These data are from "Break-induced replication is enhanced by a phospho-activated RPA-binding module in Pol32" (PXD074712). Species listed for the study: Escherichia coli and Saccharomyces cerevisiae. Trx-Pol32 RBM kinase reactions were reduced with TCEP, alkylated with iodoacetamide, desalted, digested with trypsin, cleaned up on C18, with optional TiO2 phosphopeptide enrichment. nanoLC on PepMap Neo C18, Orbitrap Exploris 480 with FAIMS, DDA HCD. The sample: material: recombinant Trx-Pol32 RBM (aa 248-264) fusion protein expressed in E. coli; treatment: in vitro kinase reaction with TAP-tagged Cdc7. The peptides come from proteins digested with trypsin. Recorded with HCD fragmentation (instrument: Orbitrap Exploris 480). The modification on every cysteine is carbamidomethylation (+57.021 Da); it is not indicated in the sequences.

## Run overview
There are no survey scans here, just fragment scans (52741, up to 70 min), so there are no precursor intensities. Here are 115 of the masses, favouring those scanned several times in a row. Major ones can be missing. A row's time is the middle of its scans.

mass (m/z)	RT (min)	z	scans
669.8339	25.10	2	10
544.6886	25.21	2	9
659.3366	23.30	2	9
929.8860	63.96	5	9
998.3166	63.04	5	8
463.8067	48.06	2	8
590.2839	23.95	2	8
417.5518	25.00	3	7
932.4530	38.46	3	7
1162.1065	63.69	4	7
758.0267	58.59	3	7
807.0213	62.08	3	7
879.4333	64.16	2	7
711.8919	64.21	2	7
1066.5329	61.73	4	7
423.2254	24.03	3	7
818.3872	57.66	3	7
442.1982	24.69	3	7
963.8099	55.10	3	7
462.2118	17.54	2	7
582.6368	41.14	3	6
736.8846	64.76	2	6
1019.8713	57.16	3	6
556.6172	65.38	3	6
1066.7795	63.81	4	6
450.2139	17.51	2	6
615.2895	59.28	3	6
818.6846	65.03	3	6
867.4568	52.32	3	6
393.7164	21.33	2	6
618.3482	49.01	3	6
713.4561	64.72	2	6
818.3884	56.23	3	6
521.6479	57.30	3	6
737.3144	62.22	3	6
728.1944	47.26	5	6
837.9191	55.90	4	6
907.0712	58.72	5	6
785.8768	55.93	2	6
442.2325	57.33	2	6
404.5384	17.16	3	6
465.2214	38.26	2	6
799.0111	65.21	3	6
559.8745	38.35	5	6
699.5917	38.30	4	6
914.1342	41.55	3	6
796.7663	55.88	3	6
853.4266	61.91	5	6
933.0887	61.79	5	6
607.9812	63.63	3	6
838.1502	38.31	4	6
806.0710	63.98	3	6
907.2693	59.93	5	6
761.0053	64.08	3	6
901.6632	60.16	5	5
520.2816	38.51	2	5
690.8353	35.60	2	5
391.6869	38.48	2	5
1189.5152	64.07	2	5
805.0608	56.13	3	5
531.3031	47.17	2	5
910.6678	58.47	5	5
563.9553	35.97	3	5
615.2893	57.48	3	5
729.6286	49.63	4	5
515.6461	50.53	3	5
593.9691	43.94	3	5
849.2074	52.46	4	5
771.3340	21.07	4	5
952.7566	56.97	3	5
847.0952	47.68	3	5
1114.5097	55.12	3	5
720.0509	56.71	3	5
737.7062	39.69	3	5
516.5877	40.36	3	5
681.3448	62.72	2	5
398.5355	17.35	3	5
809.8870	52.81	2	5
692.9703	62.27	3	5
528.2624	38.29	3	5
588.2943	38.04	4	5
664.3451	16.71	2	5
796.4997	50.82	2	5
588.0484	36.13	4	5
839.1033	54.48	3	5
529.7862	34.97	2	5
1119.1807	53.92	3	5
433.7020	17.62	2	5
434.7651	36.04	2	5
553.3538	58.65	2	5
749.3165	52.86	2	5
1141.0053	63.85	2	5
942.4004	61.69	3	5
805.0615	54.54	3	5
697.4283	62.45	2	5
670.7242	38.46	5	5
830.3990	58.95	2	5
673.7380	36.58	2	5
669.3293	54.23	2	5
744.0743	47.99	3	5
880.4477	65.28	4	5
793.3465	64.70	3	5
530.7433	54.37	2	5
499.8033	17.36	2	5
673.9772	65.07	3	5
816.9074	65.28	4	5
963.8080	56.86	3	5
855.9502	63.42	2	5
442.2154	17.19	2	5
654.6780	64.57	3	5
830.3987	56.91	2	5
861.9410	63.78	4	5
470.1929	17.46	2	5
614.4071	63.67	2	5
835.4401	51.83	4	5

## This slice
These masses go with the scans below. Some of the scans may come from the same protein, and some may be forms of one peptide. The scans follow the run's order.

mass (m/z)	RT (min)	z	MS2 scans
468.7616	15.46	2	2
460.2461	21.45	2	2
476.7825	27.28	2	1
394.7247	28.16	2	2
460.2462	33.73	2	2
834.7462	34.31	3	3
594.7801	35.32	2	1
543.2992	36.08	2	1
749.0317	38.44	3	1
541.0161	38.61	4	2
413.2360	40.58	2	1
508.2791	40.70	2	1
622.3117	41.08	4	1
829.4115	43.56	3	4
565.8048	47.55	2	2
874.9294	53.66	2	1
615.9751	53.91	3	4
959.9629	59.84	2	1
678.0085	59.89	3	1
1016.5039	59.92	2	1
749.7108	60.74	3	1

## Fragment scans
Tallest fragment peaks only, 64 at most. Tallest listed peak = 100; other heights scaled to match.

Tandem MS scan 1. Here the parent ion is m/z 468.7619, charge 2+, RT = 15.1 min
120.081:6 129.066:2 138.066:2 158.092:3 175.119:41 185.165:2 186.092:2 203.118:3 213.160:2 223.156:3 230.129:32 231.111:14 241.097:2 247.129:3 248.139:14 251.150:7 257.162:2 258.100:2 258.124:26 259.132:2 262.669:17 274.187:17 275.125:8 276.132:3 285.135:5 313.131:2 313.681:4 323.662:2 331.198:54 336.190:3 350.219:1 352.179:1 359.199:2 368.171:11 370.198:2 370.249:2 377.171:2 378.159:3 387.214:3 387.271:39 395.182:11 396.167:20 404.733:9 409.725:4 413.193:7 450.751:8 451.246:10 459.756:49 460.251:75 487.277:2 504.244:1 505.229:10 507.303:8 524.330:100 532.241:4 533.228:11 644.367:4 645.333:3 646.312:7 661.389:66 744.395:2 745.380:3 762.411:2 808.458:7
Interpretation: QFHHLVR, probability 99%
What each peak is: 120.081: immonium F, 158.092: y1-NH3, 175.119: y1, 185.165: internal-LV-CO, 213.160: internal-LV, 223.156: internal-HL-CO, 247.129: internal-HH-CO, 248.139: a2, 251.150: internal-HL, 257.162: y2-NH3, 258.124: b2-H2O, 262.669: y4^2, 274.187: y2, 275.125: internal-HH, 276.132: b2, 285.135: internal-FH, 323.662: b5-NH3^2, 331.198: y5^2, 350.219: internal-HLV, 370.249: y3-NH3, 387.271: y3, 395.182: b3-H2O, 396.167: b3-NH3, 404.733: y6^2, 413.193: b3, 459.756: prec-H2O^2, 460.251: prec-NH3^2, 487.277: internal-HHLV, 507.303: y4-NH3, 524.330: y4, 532.241: b4-H2O, 533.228: b4-NH3, 644.367: y5-NH3, 646.312: b5-NH3, 661.389: y5, 744.395: b6-H2O, 745.380: b6-NH3, 762.411: b6, 808.458: y6

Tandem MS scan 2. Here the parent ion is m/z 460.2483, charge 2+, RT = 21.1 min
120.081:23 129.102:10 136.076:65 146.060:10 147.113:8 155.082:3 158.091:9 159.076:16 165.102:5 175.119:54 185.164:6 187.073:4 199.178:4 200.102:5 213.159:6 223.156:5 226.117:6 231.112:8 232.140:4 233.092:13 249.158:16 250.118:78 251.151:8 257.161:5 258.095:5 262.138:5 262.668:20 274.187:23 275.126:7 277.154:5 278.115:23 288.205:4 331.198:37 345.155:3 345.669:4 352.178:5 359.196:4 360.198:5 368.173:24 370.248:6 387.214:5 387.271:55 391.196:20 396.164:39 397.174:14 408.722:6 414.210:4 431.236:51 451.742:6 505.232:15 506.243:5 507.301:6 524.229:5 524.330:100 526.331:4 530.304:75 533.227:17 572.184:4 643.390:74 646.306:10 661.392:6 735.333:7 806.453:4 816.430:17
Relative to scan 1, the neutral mass is about 17.03 Da lighter. Shared peaks include scan 1's y1, y2, y3, y4, y4^2, y5 and y5^2. Shifted by that mass: that scan's b3 to 396.164.
Interpretation: (-17.03)-QFHHLVR, probability 99%
What each peak is: 120.081: immonium F, 158.091: y1-NH3, 175.119: y1, 185.164: internal-LV-CO, 213.159: internal-LV, 223.156: internal-HL-CO, 231.112: a2, 251.151: internal-HL, 257.161: y2-NH3, 262.668: y4^2, 274.187: y2, 275.126: internal-HH, 331.198: y5^2, 368.173: a3, 370.248: y3-NH3, 387.271: y3, 396.164: b3, 505.232: a4, 507.301: y4-NH3, 524.330: y4, 533.227: b4, 646.306: b5, 661.392: y5

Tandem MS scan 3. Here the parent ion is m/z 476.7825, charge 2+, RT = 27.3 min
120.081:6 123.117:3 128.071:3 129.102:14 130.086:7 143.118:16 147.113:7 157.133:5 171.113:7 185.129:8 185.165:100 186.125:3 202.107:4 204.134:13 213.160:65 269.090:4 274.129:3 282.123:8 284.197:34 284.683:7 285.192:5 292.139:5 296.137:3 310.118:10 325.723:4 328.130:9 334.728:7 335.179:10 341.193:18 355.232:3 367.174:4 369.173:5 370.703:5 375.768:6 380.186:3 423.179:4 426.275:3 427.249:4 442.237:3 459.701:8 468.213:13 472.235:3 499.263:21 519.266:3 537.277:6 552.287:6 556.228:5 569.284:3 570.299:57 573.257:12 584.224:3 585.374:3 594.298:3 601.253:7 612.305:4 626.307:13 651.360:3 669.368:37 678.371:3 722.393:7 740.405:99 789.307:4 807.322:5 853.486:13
Interpretation: VLAVAGTHGK, probability 99%
What each peak is: 129.102: y1-H2O, 130.086: y1-NH3, 143.118: internal-AV-CO, 147.113: y1, 157.133: internal-LA-CO, 171.113: internal-AV, 185.129: internal-LA, 185.165: a2, 186.125: y2-H2O, 204.134: y2, 213.160: b2, 284.197: b3, 296.137: internal-GTH, 341.193: y3, 355.232: internal-LAVA, 367.174: internal-AGTH, 370.703: y8^2, 427.249: y9^2, 442.237: y4, 499.263: y5, 552.287: y6-H2O, 570.299: y6, 651.360: y7-H2O, 669.368: y7, 722.393: y8-H2O, 740.405: y8, 853.486: y9

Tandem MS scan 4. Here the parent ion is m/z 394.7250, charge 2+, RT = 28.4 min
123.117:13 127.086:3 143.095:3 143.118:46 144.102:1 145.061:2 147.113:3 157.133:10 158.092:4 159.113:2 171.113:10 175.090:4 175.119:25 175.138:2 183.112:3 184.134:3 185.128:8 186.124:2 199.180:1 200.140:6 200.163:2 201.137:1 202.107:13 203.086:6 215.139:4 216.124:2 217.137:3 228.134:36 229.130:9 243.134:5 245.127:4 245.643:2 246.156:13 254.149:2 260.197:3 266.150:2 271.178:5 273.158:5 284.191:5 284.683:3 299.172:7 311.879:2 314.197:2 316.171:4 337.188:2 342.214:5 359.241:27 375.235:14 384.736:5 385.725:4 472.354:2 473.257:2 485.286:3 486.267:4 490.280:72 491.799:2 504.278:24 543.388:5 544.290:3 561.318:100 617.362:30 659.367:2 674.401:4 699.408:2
Interpretation: GGLAMLAR, probability 99%
What each peak is: 143.118: internal-GL-CO, 157.133: internal-LA-CO, 158.092: y1-NH3, 171.113: internal-GL, 175.090: internal-AM-CO, 175.119: y1, 185.128: internal-LA, 200.140: a3, 203.086: internal-AM, 228.134: b3, 229.130: y2-NH3, 245.643: y4^2, 246.156: y2, 271.178: a4, 299.172: b4, 316.171: internal-LAM, 342.214: y3-NH3, 359.241: y3, 385.725: prec-H2O^2, 473.257: y4-NH3, 490.280: y4, 544.290: y5-NH3, 561.318: y5, 674.401: y6

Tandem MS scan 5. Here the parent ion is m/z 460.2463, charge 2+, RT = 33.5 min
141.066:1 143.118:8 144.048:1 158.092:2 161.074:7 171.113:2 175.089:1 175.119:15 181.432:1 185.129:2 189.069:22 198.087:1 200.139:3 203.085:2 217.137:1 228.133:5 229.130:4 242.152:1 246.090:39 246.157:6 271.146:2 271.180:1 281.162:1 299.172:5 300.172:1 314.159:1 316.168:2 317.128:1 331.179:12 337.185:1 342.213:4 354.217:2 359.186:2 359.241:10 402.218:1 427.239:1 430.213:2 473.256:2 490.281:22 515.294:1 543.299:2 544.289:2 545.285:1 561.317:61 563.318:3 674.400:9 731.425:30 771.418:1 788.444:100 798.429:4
Relative to scan 4, the neutral mass is about 131.04 Da heavier. Shared peaks include scan 4's y1, y2, y3, y4, y5 and y6. Shifted by that mass: scan 4's b4 to 430.213 (b5 here).
Interpretation: MGGLAMLAR, probability 99%
What each peak is: 143.118: internal-GL-CO, 158.092: y1-NH3, 161.074: a2, 171.113: internal-GL, 175.089: internal-AM-CO, 175.119: y1, 185.129: internal-LA, 189.069: b2, 203.085: internal-AM, 228.133: internal-GGL, 229.130: y2-NH3, 246.090: b3, 246.157: y2, 281.162: y5^2, 299.172: internal-GGLA, 316.168: internal-LAM, 342.213: y3-NH3, 359.241: y3, 402.218: a5, 430.213: b5, 473.256: y4-NH3, 490.281: y4, 544.289: y5-NH3, 561.317: y5, 674.400: y6, 731.425: y7, 771.418: y8-NH3, 788.444: y8

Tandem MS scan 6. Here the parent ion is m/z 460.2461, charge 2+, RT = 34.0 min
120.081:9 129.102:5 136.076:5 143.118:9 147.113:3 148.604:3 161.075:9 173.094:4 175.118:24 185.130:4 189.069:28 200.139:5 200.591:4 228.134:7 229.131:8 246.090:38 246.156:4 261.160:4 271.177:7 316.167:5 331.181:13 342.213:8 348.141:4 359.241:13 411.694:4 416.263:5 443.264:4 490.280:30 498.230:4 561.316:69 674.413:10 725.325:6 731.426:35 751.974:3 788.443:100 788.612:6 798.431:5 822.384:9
The same precursor as scan 5. Shared peaks include that scan's b3, y1, y2, y3, y4, y5, y7 and y8.
Interpretation: MGGLAMLAR, probability 99%
What each peak is: 161.075: a2, 175.118: y1, 185.130: internal-LA, 189.069: b2, 228.134: internal-GGL, 229.131: y2-NH3, 246.090: b3, 246.156: y2, 316.167: internal-LAM, 342.213: y3-NH3, 359.241: y3, 490.280: y4, 561.316: y5, 731.426: y7, 788.443: y8

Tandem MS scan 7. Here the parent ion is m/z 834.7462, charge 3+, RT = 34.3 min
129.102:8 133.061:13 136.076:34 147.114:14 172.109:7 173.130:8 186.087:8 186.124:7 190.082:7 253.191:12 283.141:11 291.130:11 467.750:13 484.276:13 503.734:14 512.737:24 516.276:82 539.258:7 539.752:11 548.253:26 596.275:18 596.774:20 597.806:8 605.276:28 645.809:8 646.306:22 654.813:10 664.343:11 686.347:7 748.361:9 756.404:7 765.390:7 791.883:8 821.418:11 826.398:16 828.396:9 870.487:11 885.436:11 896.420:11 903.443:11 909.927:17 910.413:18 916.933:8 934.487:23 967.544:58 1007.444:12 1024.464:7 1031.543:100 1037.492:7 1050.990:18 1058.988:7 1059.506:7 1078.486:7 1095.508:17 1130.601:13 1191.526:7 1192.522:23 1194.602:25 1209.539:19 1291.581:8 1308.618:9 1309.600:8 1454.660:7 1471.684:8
Interpretation: QLGHEVTGSDANVYPPM(+15.99)STLLEK, probability 90%
What each peak is: 129.102: y1-H2O, 136.076: immonium Y, 147.114: y1, 186.087: internal-AN, 283.141: b5^2, 467.750: y8^2, 484.276: y9-CH4SO^2, 503.734: b10-H2O^2, 512.737: b10^2, 516.276: y9^2, 539.258: b11-H2O^2, 539.752: b11-NH3^2, 548.253: b11^2, 596.275: b12-H2O^2, 596.774: b12-NH3^2, 597.806: y10^2, 605.276: b12^2, 645.809: b13-H2O^2, 646.306: b13-NH3^2, 654.813: b13^2, 664.343: b6, 748.361: b7-NH3, 765.390: b7, 870.487: y8-CH4SO, 934.487: y8, 967.544: y9-CH4SO, 1007.444: b10-NH3, 1024.464: b10, 1031.543: y9, 1078.486: b11-NH3, 1095.508: b11, 1191.526: b12-H2O, 1192.522: b12-NH3, 1194.602: y10, 1209.539: b12, 1291.581: b13-NH3, 1308.618: b13, 1454.660: b14-NH3, 1471.684: b14

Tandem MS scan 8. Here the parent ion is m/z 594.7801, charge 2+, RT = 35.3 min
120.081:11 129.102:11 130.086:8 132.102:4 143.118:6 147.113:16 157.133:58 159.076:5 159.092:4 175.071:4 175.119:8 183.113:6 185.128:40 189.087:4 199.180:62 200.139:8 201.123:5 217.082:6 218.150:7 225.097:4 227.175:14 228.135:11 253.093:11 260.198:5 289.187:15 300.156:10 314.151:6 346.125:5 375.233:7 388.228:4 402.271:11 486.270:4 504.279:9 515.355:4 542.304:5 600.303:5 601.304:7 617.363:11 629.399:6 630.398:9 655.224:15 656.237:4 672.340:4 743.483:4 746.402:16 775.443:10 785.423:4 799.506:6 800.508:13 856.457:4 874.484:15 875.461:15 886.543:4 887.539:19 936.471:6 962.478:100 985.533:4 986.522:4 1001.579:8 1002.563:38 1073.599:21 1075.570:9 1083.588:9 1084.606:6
Interpretation: no reliable match

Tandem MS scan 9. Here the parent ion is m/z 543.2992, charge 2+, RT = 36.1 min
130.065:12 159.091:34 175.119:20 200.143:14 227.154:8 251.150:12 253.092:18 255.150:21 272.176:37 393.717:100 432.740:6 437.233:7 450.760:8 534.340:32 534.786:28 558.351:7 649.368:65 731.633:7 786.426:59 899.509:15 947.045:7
Interpretation: WLHDFVLR, probability 99%
What each peak is: 159.091: immonium W, 175.119: y1, 251.150: internal-LH, 253.092: internal-HD, 272.176: a2, 393.717: y6^2, 437.233: b3, 534.340: y4, 534.786: prec-NH3^2, 649.368: y5, 786.426: y6, 899.509: y7

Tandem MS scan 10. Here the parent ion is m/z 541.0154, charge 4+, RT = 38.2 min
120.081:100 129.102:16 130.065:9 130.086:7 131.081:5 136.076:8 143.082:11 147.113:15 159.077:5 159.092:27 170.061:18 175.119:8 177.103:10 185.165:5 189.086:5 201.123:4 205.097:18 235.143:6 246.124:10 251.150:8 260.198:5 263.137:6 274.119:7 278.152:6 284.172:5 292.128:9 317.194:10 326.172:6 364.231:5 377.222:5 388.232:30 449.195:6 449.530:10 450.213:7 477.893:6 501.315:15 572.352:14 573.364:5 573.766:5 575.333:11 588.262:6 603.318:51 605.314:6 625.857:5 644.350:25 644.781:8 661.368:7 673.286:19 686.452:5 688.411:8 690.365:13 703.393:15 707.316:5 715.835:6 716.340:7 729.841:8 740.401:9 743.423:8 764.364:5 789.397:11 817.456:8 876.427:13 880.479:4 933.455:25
Interpretation: WSLVGEHNMHN(-17.03)GLMAIAAAR, probability 20%; WSLVGEHN(-17.03)MHNGLMAIAAAR, probability 20%
What each peak is under the best match: 159.092: immonium W, 175.119: y1, 246.124: a2, 274.119: b2, 317.194: y3, 388.232: y4, 449.195: b12^3, 501.315: y5, 572.352: y6, 644.781: b11^2, 673.286: b12^2, 703.393: y7, 729.841: b13^2

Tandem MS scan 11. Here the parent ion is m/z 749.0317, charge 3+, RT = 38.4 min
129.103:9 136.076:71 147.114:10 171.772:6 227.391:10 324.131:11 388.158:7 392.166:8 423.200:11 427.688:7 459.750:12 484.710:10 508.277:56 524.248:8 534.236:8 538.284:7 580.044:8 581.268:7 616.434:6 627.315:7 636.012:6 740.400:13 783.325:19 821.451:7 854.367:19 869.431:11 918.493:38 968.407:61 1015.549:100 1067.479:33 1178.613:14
Interpretation: GHEVTGSDANVYPPMSTLLEK, probability 99%
What each peak is: 129.103: y1-H2O, 136.076: immonium Y, 147.114: y1, 324.131: b3, 392.166: b8^2, 423.200: b4, 427.688: b9^2, 459.750: y8^2, 484.710: b10^2, 508.277: y9^2, 524.248: b5, 534.236: b11^2, 581.268: b6, 627.315: internal-PPMSTL, 783.325: b8, 821.451: y7, 854.367: b9, 918.493: y8, 968.407: b10, 1015.549: y9, 1067.479: b11, 1178.613: y10

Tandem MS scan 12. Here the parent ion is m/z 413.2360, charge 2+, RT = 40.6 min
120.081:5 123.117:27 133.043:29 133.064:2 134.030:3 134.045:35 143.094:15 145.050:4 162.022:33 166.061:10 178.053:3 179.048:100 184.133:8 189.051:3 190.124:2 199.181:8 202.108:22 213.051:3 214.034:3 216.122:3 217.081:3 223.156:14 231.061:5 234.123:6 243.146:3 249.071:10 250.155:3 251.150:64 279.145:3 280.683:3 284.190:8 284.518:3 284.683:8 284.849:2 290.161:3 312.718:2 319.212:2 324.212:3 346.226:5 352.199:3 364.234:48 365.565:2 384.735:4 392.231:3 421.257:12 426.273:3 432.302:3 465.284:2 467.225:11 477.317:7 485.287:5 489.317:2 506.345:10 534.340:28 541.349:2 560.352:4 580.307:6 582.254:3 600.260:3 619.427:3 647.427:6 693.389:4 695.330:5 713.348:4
Interpretation: IHILGIC, probability 90%
What each peak is: 133.043: immonium C(cam), 179.048: y1, 223.156: a2, 251.150: b2, 324.212: b6^2, 346.226: b3-H2O, 364.234: b3, 421.257: internal-HILG, 477.317: b4, 506.345: a5, 534.340: b5, 619.427: a6, 647.427: b6

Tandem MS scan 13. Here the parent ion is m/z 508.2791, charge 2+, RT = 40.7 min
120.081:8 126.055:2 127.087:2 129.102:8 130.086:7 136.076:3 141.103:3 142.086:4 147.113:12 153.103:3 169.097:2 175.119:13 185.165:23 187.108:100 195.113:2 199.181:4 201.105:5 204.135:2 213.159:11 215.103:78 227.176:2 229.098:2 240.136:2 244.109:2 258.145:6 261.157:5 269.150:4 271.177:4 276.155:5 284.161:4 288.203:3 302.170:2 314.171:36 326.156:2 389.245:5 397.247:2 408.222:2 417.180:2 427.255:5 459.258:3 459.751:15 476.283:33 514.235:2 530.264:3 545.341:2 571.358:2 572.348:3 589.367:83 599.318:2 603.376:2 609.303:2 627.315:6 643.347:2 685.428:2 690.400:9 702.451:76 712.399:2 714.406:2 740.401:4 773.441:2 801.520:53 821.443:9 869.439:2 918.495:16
Against scan 11, the neutral mass is about 1229.53 Da lighter. Shared peaks include that scan's y1, y7, y8 and y8^2.
Interpretation: PPMSTLLEK, probability 90%
What each peak is: 129.102: y1-H2O, 130.086: y1-NH3, 147.113: y1, 195.113: b2, 258.145: y2-H2O, 276.155: y2, 326.156: b3, 389.245: y3, 459.751: y8^2, 514.235: b5, 599.318: a6, 603.376: y5, 609.303: b6-H2O, 627.315: b6, 690.400: y6, 740.401: b7, 821.443: y7, 869.439: b8, 918.495: y8

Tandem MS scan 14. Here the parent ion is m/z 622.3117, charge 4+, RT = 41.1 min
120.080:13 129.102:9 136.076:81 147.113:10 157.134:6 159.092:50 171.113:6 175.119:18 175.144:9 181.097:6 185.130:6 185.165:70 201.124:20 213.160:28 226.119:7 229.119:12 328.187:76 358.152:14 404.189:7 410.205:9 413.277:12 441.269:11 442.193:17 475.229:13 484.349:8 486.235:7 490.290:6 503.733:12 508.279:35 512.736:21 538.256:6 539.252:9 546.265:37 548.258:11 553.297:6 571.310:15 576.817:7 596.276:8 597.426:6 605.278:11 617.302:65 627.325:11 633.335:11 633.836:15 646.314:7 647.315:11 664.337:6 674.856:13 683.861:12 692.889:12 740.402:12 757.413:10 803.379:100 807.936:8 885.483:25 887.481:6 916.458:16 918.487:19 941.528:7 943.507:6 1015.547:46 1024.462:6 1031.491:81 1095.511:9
Relative to scan 7, the neutral mass is about 16.00 Da lighter. The peaks in common include that scan's b6, b10, b10^2, b11, b11^2, b12^2 and y1. Moved by the same mass, divided by the ion's charge: that scan's y8 to 918.487, y9 to 1015.547, y9^2 to 508.279.
Interpretation: QLGHEVTGSDANVYPPMSTLLEK, probability 90%
What each peak is: 129.102: y1-H2O, 136.076: immonium Y, 147.113: y1, 503.733: b10-H2O^2, 508.279: y9^2, 512.736: b10^2, 539.252: b11-H2O^2, 548.258: b11^2, 596.276: b12-H2O^2, 605.278: b12^2, 647.315: b6-NH3, 664.337: b6, 918.487: y8, 1015.547: y9, 1024.462: b10, 1095.511: b11
Probable co-eluting peptide: VIDIWAAANDR/2 at m/z 622.33, with 175.119: y1, 213.160: b2, 328.187: b3, 404.189: y3, 441.269: b4, 546.265: y5, 617.302: y6, 803.379: y7, 916.458: y8, 1031.491: y9

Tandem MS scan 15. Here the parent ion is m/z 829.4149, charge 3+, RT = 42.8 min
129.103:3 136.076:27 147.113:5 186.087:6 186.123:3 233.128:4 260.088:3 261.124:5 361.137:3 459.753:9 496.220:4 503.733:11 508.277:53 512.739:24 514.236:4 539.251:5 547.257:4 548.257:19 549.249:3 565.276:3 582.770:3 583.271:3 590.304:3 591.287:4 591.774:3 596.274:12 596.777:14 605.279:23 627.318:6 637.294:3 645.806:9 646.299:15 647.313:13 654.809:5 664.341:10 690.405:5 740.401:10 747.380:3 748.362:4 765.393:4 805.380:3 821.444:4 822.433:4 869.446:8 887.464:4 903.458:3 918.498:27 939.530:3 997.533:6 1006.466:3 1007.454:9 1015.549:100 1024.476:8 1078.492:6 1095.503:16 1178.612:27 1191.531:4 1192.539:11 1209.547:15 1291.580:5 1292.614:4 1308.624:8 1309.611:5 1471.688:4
The same neutral mass as scan 14, in a different charge state, but 2 min later. Shared peaks include scan 14's b10^2, b11, b11^2, b12^2, y1, y8, y9 and y9^2.
Interpretation: QLGHEVTGSDANVYPPMSTLLEK, probability 99%
What each peak is: 129.103: y1-H2O, 136.076: immonium Y, 147.113: y1, 186.087: internal-AN, 233.128: internal-YP-CO, 260.088: internal-GSD, 261.124: internal-YP, 361.137: internal-TGSD, 459.753: y8^2, 503.733: b10-H2O^2, 508.277: y9^2, 512.739: b10^2, 514.236: internal-PPMST, 539.251: b11-H2O^2, 547.257: b5-H2O, 548.257: b11^2, 565.276: b5, 596.274: b12-H2O^2, 596.777: b12-H2O^2 M+1, 605.279: b12^2, 627.318: internal-PPMSTL, 645.806: b13-H2O^2, 646.299: b13-NH3^2, 647.313: b6-NH3, 654.809: b13^2, 664.341: b6, 690.405: y6, 747.380: b7-H2O, 748.362: b7-NH3, 765.393: b7, 805.380: b8-NH3, 821.444: y7, 918.498: y8, 997.533: y9-H2O, 1006.466: b10-H2O, 1015.549: y9, 1024.476: b10, 1095.503: b11, 1178.612: y10, 1191.531: b12-H2O, 1209.547: b12, 1308.624: b13, 1471.688: b14

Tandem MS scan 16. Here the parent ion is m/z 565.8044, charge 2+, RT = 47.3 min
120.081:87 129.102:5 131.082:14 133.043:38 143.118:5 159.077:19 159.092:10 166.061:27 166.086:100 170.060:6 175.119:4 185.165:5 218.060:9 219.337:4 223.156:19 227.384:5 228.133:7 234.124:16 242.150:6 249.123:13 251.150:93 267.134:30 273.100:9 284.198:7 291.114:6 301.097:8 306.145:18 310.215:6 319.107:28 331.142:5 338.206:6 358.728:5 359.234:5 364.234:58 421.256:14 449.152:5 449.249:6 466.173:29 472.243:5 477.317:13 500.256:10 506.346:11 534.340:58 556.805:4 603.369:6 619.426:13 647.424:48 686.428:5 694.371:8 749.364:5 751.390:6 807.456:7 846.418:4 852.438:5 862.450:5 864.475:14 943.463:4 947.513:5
Against scan 12, this peptide measures about 305.14 Da heavier. Recurring here: scan 12's b2, b3, b4, b5 and b6.
Interpretation: IHILGICGTF, probability 99%
What each peak is: 120.081: immonium F, 131.082: internal-GT-CO, 133.043: immonium C(cam), 159.077: internal-GT, 166.086: y1, 218.060: internal-CG, 223.156: a2, 249.123: y2-H2O, 251.150: b2, 267.134: y2, 284.198: internal-ILG, 301.097: internal-CGT-H2O, 306.145: y3-H2O, 319.107: internal-CGT, 331.142: internal-GIC, 364.234: b3, 421.256: internal-HILG, 466.173: y4-H2O, 477.317: b4, 500.256: y9-H2O^2, 506.346: a5, 534.340: b5, 556.805: prec-H2O^2, 619.426: a6, 647.424: b6, 749.364: y7-H2O, 807.456: b7, 862.450: y8-H2O, 864.475: b8, 947.513: b9-H2O

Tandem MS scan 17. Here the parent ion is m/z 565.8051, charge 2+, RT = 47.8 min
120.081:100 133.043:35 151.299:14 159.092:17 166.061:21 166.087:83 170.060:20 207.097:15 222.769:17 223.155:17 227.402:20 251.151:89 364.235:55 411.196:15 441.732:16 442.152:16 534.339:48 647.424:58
The same precursor as scan 16. Shared peaks include scan 16's b2, b3, b5, b6 and y1.
Interpretation: IHILGICGTF, probability 99%
What each peak is: 120.081: immonium F, 133.043: immonium C(cam), 166.087: y1, 223.155: a2, 251.151: b2, 364.235: b3, 534.339: b5, 647.424: b6

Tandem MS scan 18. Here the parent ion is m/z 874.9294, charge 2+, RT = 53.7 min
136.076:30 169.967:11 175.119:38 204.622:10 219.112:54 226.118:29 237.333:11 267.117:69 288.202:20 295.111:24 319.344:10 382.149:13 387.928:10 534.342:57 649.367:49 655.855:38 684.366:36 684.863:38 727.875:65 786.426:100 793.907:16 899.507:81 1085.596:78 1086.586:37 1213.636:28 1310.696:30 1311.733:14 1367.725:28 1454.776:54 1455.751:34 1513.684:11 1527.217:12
Relative to scan 9, the neutral mass is about 663.26 Da heavier. Recurring here: that scan's y1, y4, y5, y6 and y7.
Interpretation: YMSGPQWLHDFVLR, probability 99%
What each peak is: 136.076: immonium Y, 175.119: y1, 226.118: internal-PQ, 267.117: a2, 288.202: y2, 295.111: b2, 382.149: b3, 534.342: y4, 649.367: y5, 655.855: y10^2, 684.366: y11^2, 684.863: y11^2 M+1, 727.875: y12^2, 786.426: y6, 899.507: y7, 1085.596: y8, 1213.636: y9, 1310.696: y10, 1367.725: y11, 1454.776: y12

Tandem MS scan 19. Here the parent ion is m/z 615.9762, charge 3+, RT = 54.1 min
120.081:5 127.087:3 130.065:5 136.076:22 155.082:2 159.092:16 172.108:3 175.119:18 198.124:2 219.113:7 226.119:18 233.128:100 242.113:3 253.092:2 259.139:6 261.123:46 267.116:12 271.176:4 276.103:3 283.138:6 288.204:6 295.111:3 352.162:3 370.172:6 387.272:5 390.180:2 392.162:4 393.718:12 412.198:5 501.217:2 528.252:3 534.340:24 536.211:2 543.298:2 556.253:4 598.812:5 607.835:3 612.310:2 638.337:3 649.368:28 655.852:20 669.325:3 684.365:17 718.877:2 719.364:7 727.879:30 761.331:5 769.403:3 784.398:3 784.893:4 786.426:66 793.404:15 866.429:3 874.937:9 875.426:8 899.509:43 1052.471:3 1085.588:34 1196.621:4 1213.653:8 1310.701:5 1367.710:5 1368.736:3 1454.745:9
Relative to scan 18, the neutral mass is about 97.06 Da heavier. Shared peaks include that scan's y8, y9, y10, y10^2, y11, y11^2, y12 and y12^2. Moved by the same mass: scan 18's b2 to 392.162 (b3 here).
Interpretation: PYMSGPQWLHDFVLR, probability 99%
What each peak is: 120.081: immonium F, 127.087: internal-GP-CO, 136.076: immonium Y, 155.082: internal-GP, 159.092: immonium W, 175.119: y1, 198.124: internal-PQ-CO, 226.119: internal-PQ, 233.128: a2, 242.113: internal-SGP, 253.092: internal-HD, 261.123: b2, 267.116: internal-YM-CO, 271.176: y2-NH3, 276.103: internal-MSG, 283.138: internal-GPQ, 288.204: y2, 295.111: internal-YM, 370.172: internal-SGPQ, 387.272: y3, 392.162: b3, 393.718: y6^2, 412.198: internal-PQW, 534.340: y4, 536.211: b5, 543.298: y8^2, 598.812: y9-NH3^2, 649.368: y5, 655.852: y10^2, 684.365: y11^2, 718.877: y12-H2O^2, 719.364: y12-NH3^2, 727.879: y12^2, 761.331: b7, 769.403: y6-NH3, 784.398: y13-H2O^2, 784.893: y13-NH3^2, 786.426: y6, 793.404: y13^2, 866.429: y14-NH3^2, 874.937: y14^2, 899.509: y7, 1085.588: y8, 1196.621: y9-NH3, 1213.653: y9, 1310.701: y10, 1367.710: y11, 1454.745: y12

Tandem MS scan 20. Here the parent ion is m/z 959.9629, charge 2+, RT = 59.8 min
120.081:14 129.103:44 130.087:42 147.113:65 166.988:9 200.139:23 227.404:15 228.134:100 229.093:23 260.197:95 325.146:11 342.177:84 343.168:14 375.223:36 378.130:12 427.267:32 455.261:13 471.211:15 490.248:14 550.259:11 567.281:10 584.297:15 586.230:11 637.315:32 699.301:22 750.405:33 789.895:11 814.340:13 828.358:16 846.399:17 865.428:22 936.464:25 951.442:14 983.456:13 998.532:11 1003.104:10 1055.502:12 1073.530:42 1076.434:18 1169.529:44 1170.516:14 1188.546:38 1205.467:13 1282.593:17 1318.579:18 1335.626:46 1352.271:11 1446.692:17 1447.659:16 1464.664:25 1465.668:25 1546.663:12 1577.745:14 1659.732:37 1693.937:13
Interpretation: LNNLEFDHADIFDDLK, probability 99%
What each peak is: 120.081: immonium F, 129.103: y1-H2O, 130.087: y1-NH3, 147.113: y1, 200.139: a2, 228.134: b2, 229.093: internal-NN, 260.197: y2, 325.146: b3-NH3, 342.177: b3, 375.223: y3, 378.130: internal-FDD, 427.267: a4, 455.261: b4, 490.248: y4, 567.281: b5-NH3, 584.297: b5, 637.315: y5, 750.405: y6, 846.399: b7, 865.428: y7, 936.464: y8, 951.442: prec-NH3^2, 983.456: b8, 1055.502: y9-H2O, 1073.530: y9, 1169.529: b10, 1188.546: y10, 1282.593: b11, 1318.579: y11-NH3, 1335.626: y11, 1464.664: y12, 1465.668: y12 M+1, 1577.745: y13, 1659.732: b14

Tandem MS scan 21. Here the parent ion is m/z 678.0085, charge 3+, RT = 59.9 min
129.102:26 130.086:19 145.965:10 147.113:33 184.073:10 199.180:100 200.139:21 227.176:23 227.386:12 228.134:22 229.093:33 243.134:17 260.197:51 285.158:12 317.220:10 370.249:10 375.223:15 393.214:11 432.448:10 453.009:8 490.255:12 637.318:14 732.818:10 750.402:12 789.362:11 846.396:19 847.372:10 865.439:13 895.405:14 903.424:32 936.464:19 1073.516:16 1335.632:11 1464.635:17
Against scan 20, this peptide measures about 113.09 Da heavier. Recurring here: that scan's y4, y5, y6, y7, y8, y9, y11 and y12.
Interpretation: ILNNLEFDHADIFDDLK, probability 99%
What each peak is: 129.102: y1-H2O, 130.086: y1-NH3, 147.113: y1, 199.180: a2, 200.139: internal-LN-CO, 227.176: b2, 228.134: internal-LN, 229.093: internal-NN, 243.134: internal-LE, 260.197: y2, 375.223: y3, 490.255: y4, 637.318: y5, 750.402: y6, 789.362: y13^2, 846.396: y14^2, 865.439: y7, 903.424: y15^2, 936.464: y8, 1073.516: y9, 1335.632: y11, 1464.635: y12

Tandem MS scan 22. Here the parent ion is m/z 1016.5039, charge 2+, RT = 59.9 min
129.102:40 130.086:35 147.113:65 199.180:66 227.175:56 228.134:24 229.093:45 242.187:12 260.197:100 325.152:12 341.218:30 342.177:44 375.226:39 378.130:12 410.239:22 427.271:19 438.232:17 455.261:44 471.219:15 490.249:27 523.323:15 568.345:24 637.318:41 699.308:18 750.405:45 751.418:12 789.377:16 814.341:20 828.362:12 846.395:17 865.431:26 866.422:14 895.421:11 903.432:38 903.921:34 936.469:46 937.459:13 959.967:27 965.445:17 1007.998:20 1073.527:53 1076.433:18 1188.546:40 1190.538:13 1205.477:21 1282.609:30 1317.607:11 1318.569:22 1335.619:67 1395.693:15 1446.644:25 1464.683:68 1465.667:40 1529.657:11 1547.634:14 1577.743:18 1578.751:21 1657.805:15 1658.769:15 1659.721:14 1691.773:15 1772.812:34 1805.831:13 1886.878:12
The same neutral mass as scan 21, in a different charge state and at about the same time. Shared peaks include scan 21's y6, y7, y8, y9, y11, y13^2, y14^2 and y15^2.
Interpretation: ILNNLEFDHADIFDDLK, probability 99%
What each peak is: 129.102: y1-H2O, 130.086: y1-NH3, 147.113: y1, 199.180: a2, 227.175: b2, 228.134: internal-LN, 229.093: internal-NN, 242.187: y2-H2O, 260.197: y2, 341.218: b3, 342.177: internal-LNN, 375.226: y3, 378.130: internal-FDD, 438.232: b4-NH3, 455.261: b4, 471.219: internal-NNLE, 490.249: y4, 568.345: b5, 637.318: y5, 750.405: y6, 789.377: y13^2, 846.395: y14^2, 865.431: y7, 903.432: y15^2, 936.469: y8, 959.967: y16^2, 1007.998: prec-NH3^2, 1073.527: y9, 1188.546: y10, 1282.609: b11, 1317.607: y11-H2O, 1335.619: y11, 1395.693: b12, 1446.644: y12-H2O, 1577.743: y13, 1578.751: y13 M+1, 1657.805: b14, 1691.773: y14, 1772.812: b15, 1805.831: y15

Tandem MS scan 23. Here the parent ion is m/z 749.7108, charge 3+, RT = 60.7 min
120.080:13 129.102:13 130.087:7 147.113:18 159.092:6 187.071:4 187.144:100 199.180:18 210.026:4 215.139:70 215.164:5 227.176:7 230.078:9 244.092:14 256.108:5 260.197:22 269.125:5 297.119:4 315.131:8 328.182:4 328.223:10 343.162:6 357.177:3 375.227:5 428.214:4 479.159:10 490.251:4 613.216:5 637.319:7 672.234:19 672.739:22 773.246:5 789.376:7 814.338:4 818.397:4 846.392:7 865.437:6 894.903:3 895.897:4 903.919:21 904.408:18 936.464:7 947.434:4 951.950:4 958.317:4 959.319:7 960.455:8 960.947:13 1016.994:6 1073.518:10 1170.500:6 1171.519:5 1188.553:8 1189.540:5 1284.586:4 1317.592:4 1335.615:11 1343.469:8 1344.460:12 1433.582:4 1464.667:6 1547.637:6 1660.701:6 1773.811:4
Relative to scan 21, this peptide measures about 215.11 Da heavier. Recurring here: scan 21's y5, y7, y8, y9, y11, y12, y13^2 and y14^2.
Interpretation: TLILN(+0.98)NLEFDHADIFDDLK, probability 85%; TLILNN(+0.98)LEFDHADIFDDLK, probability 15%
What each peak is under the best match: 120.080: immonium F, 129.102: y1-H2O, 130.087: y1-NH3, 147.113: y1, 187.071: internal-AD, 187.144: a2, 199.180: internal-LI-CO, 215.139: b2, 227.176: internal-LI, 230.078: internal-N(+0.98)N, 260.197: y2, 328.223: b3, 343.162: internal-LN(+0.98)N, 357.177: internal-NLE, 375.227: y3, 490.251: y4, 637.319: y5, 789.376: y13^2, 846.392: y14^2, 865.437: y7, 894.903: y15-H2O^2, 903.919: y15^2, 936.464: y8, 951.950: y16-NH3^2, 960.455: y16^2, 1016.994: y17^2, 1073.518: y9, 1171.519: y10-NH3, 1188.553: y10, 1317.592: y11-H2O, 1335.615: y11, 1464.667: y12

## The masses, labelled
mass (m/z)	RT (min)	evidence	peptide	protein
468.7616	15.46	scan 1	QFHHLVR	mpl
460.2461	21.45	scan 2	(-17.03)-QFHHLVR	mpl
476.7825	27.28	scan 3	VLAVAGTHGK	mpl
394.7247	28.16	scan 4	GGLAMLAR	mpl
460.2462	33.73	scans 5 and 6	MGGLAMLAR	mpl
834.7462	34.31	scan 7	QLGHEVTGSDANVYPPM(+15.99)STLLEK	mpl
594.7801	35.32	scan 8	unlabelled	-
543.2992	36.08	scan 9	WLHDFVLR	mpl
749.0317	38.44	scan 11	GHEVTGSDANVYPPMSTLLEK	mpl
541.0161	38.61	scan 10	WSLVGEHNMHN(-17.03)GLMAIAAAR (only a guess)	mpl, if the peptide is right
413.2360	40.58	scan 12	IHILGIC	mpl
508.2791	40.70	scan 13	PPMSTLLEK	mpl
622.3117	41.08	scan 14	QLGHEVTGSDANVYPPMSTLLEK	mpl
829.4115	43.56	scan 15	QLGHEVTGSDANVYPPMSTLLEK	mpl
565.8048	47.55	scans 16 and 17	IHILGICGTF	mpl
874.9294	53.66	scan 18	YMSGPQWLHDFVLR	mpl
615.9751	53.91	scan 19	PYMSGPQWLHDFVLR	mpl
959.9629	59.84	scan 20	LNNLEFDHADIFDDLK	mpl
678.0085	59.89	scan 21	ILNNLEFDHADIFDDLK	mpl
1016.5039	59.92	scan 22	ILNNLEFDHADIFDDLK	mpl
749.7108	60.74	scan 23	TLILN(+0.98)NLEFDHADIFDDLK (site uncertain)	mpl

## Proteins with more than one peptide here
- Scans 1, 2, 3, 4, 5, 6, 7, 9, 11, 12, 13, 14, 15, 16, 17, 18, 19, 20, 21, 22 and 23: 15 peptides of UDP-N-acetylmuramate--L-alanyl-gamma-D-glutamyl-meso-2,6-diaminoheptandioate ligase (mpl, P37773). These scans cover residues 3-44, 87-101, 105-114, 180-198 and 203-209 of its 457 residues. Scan 10 may belong here too.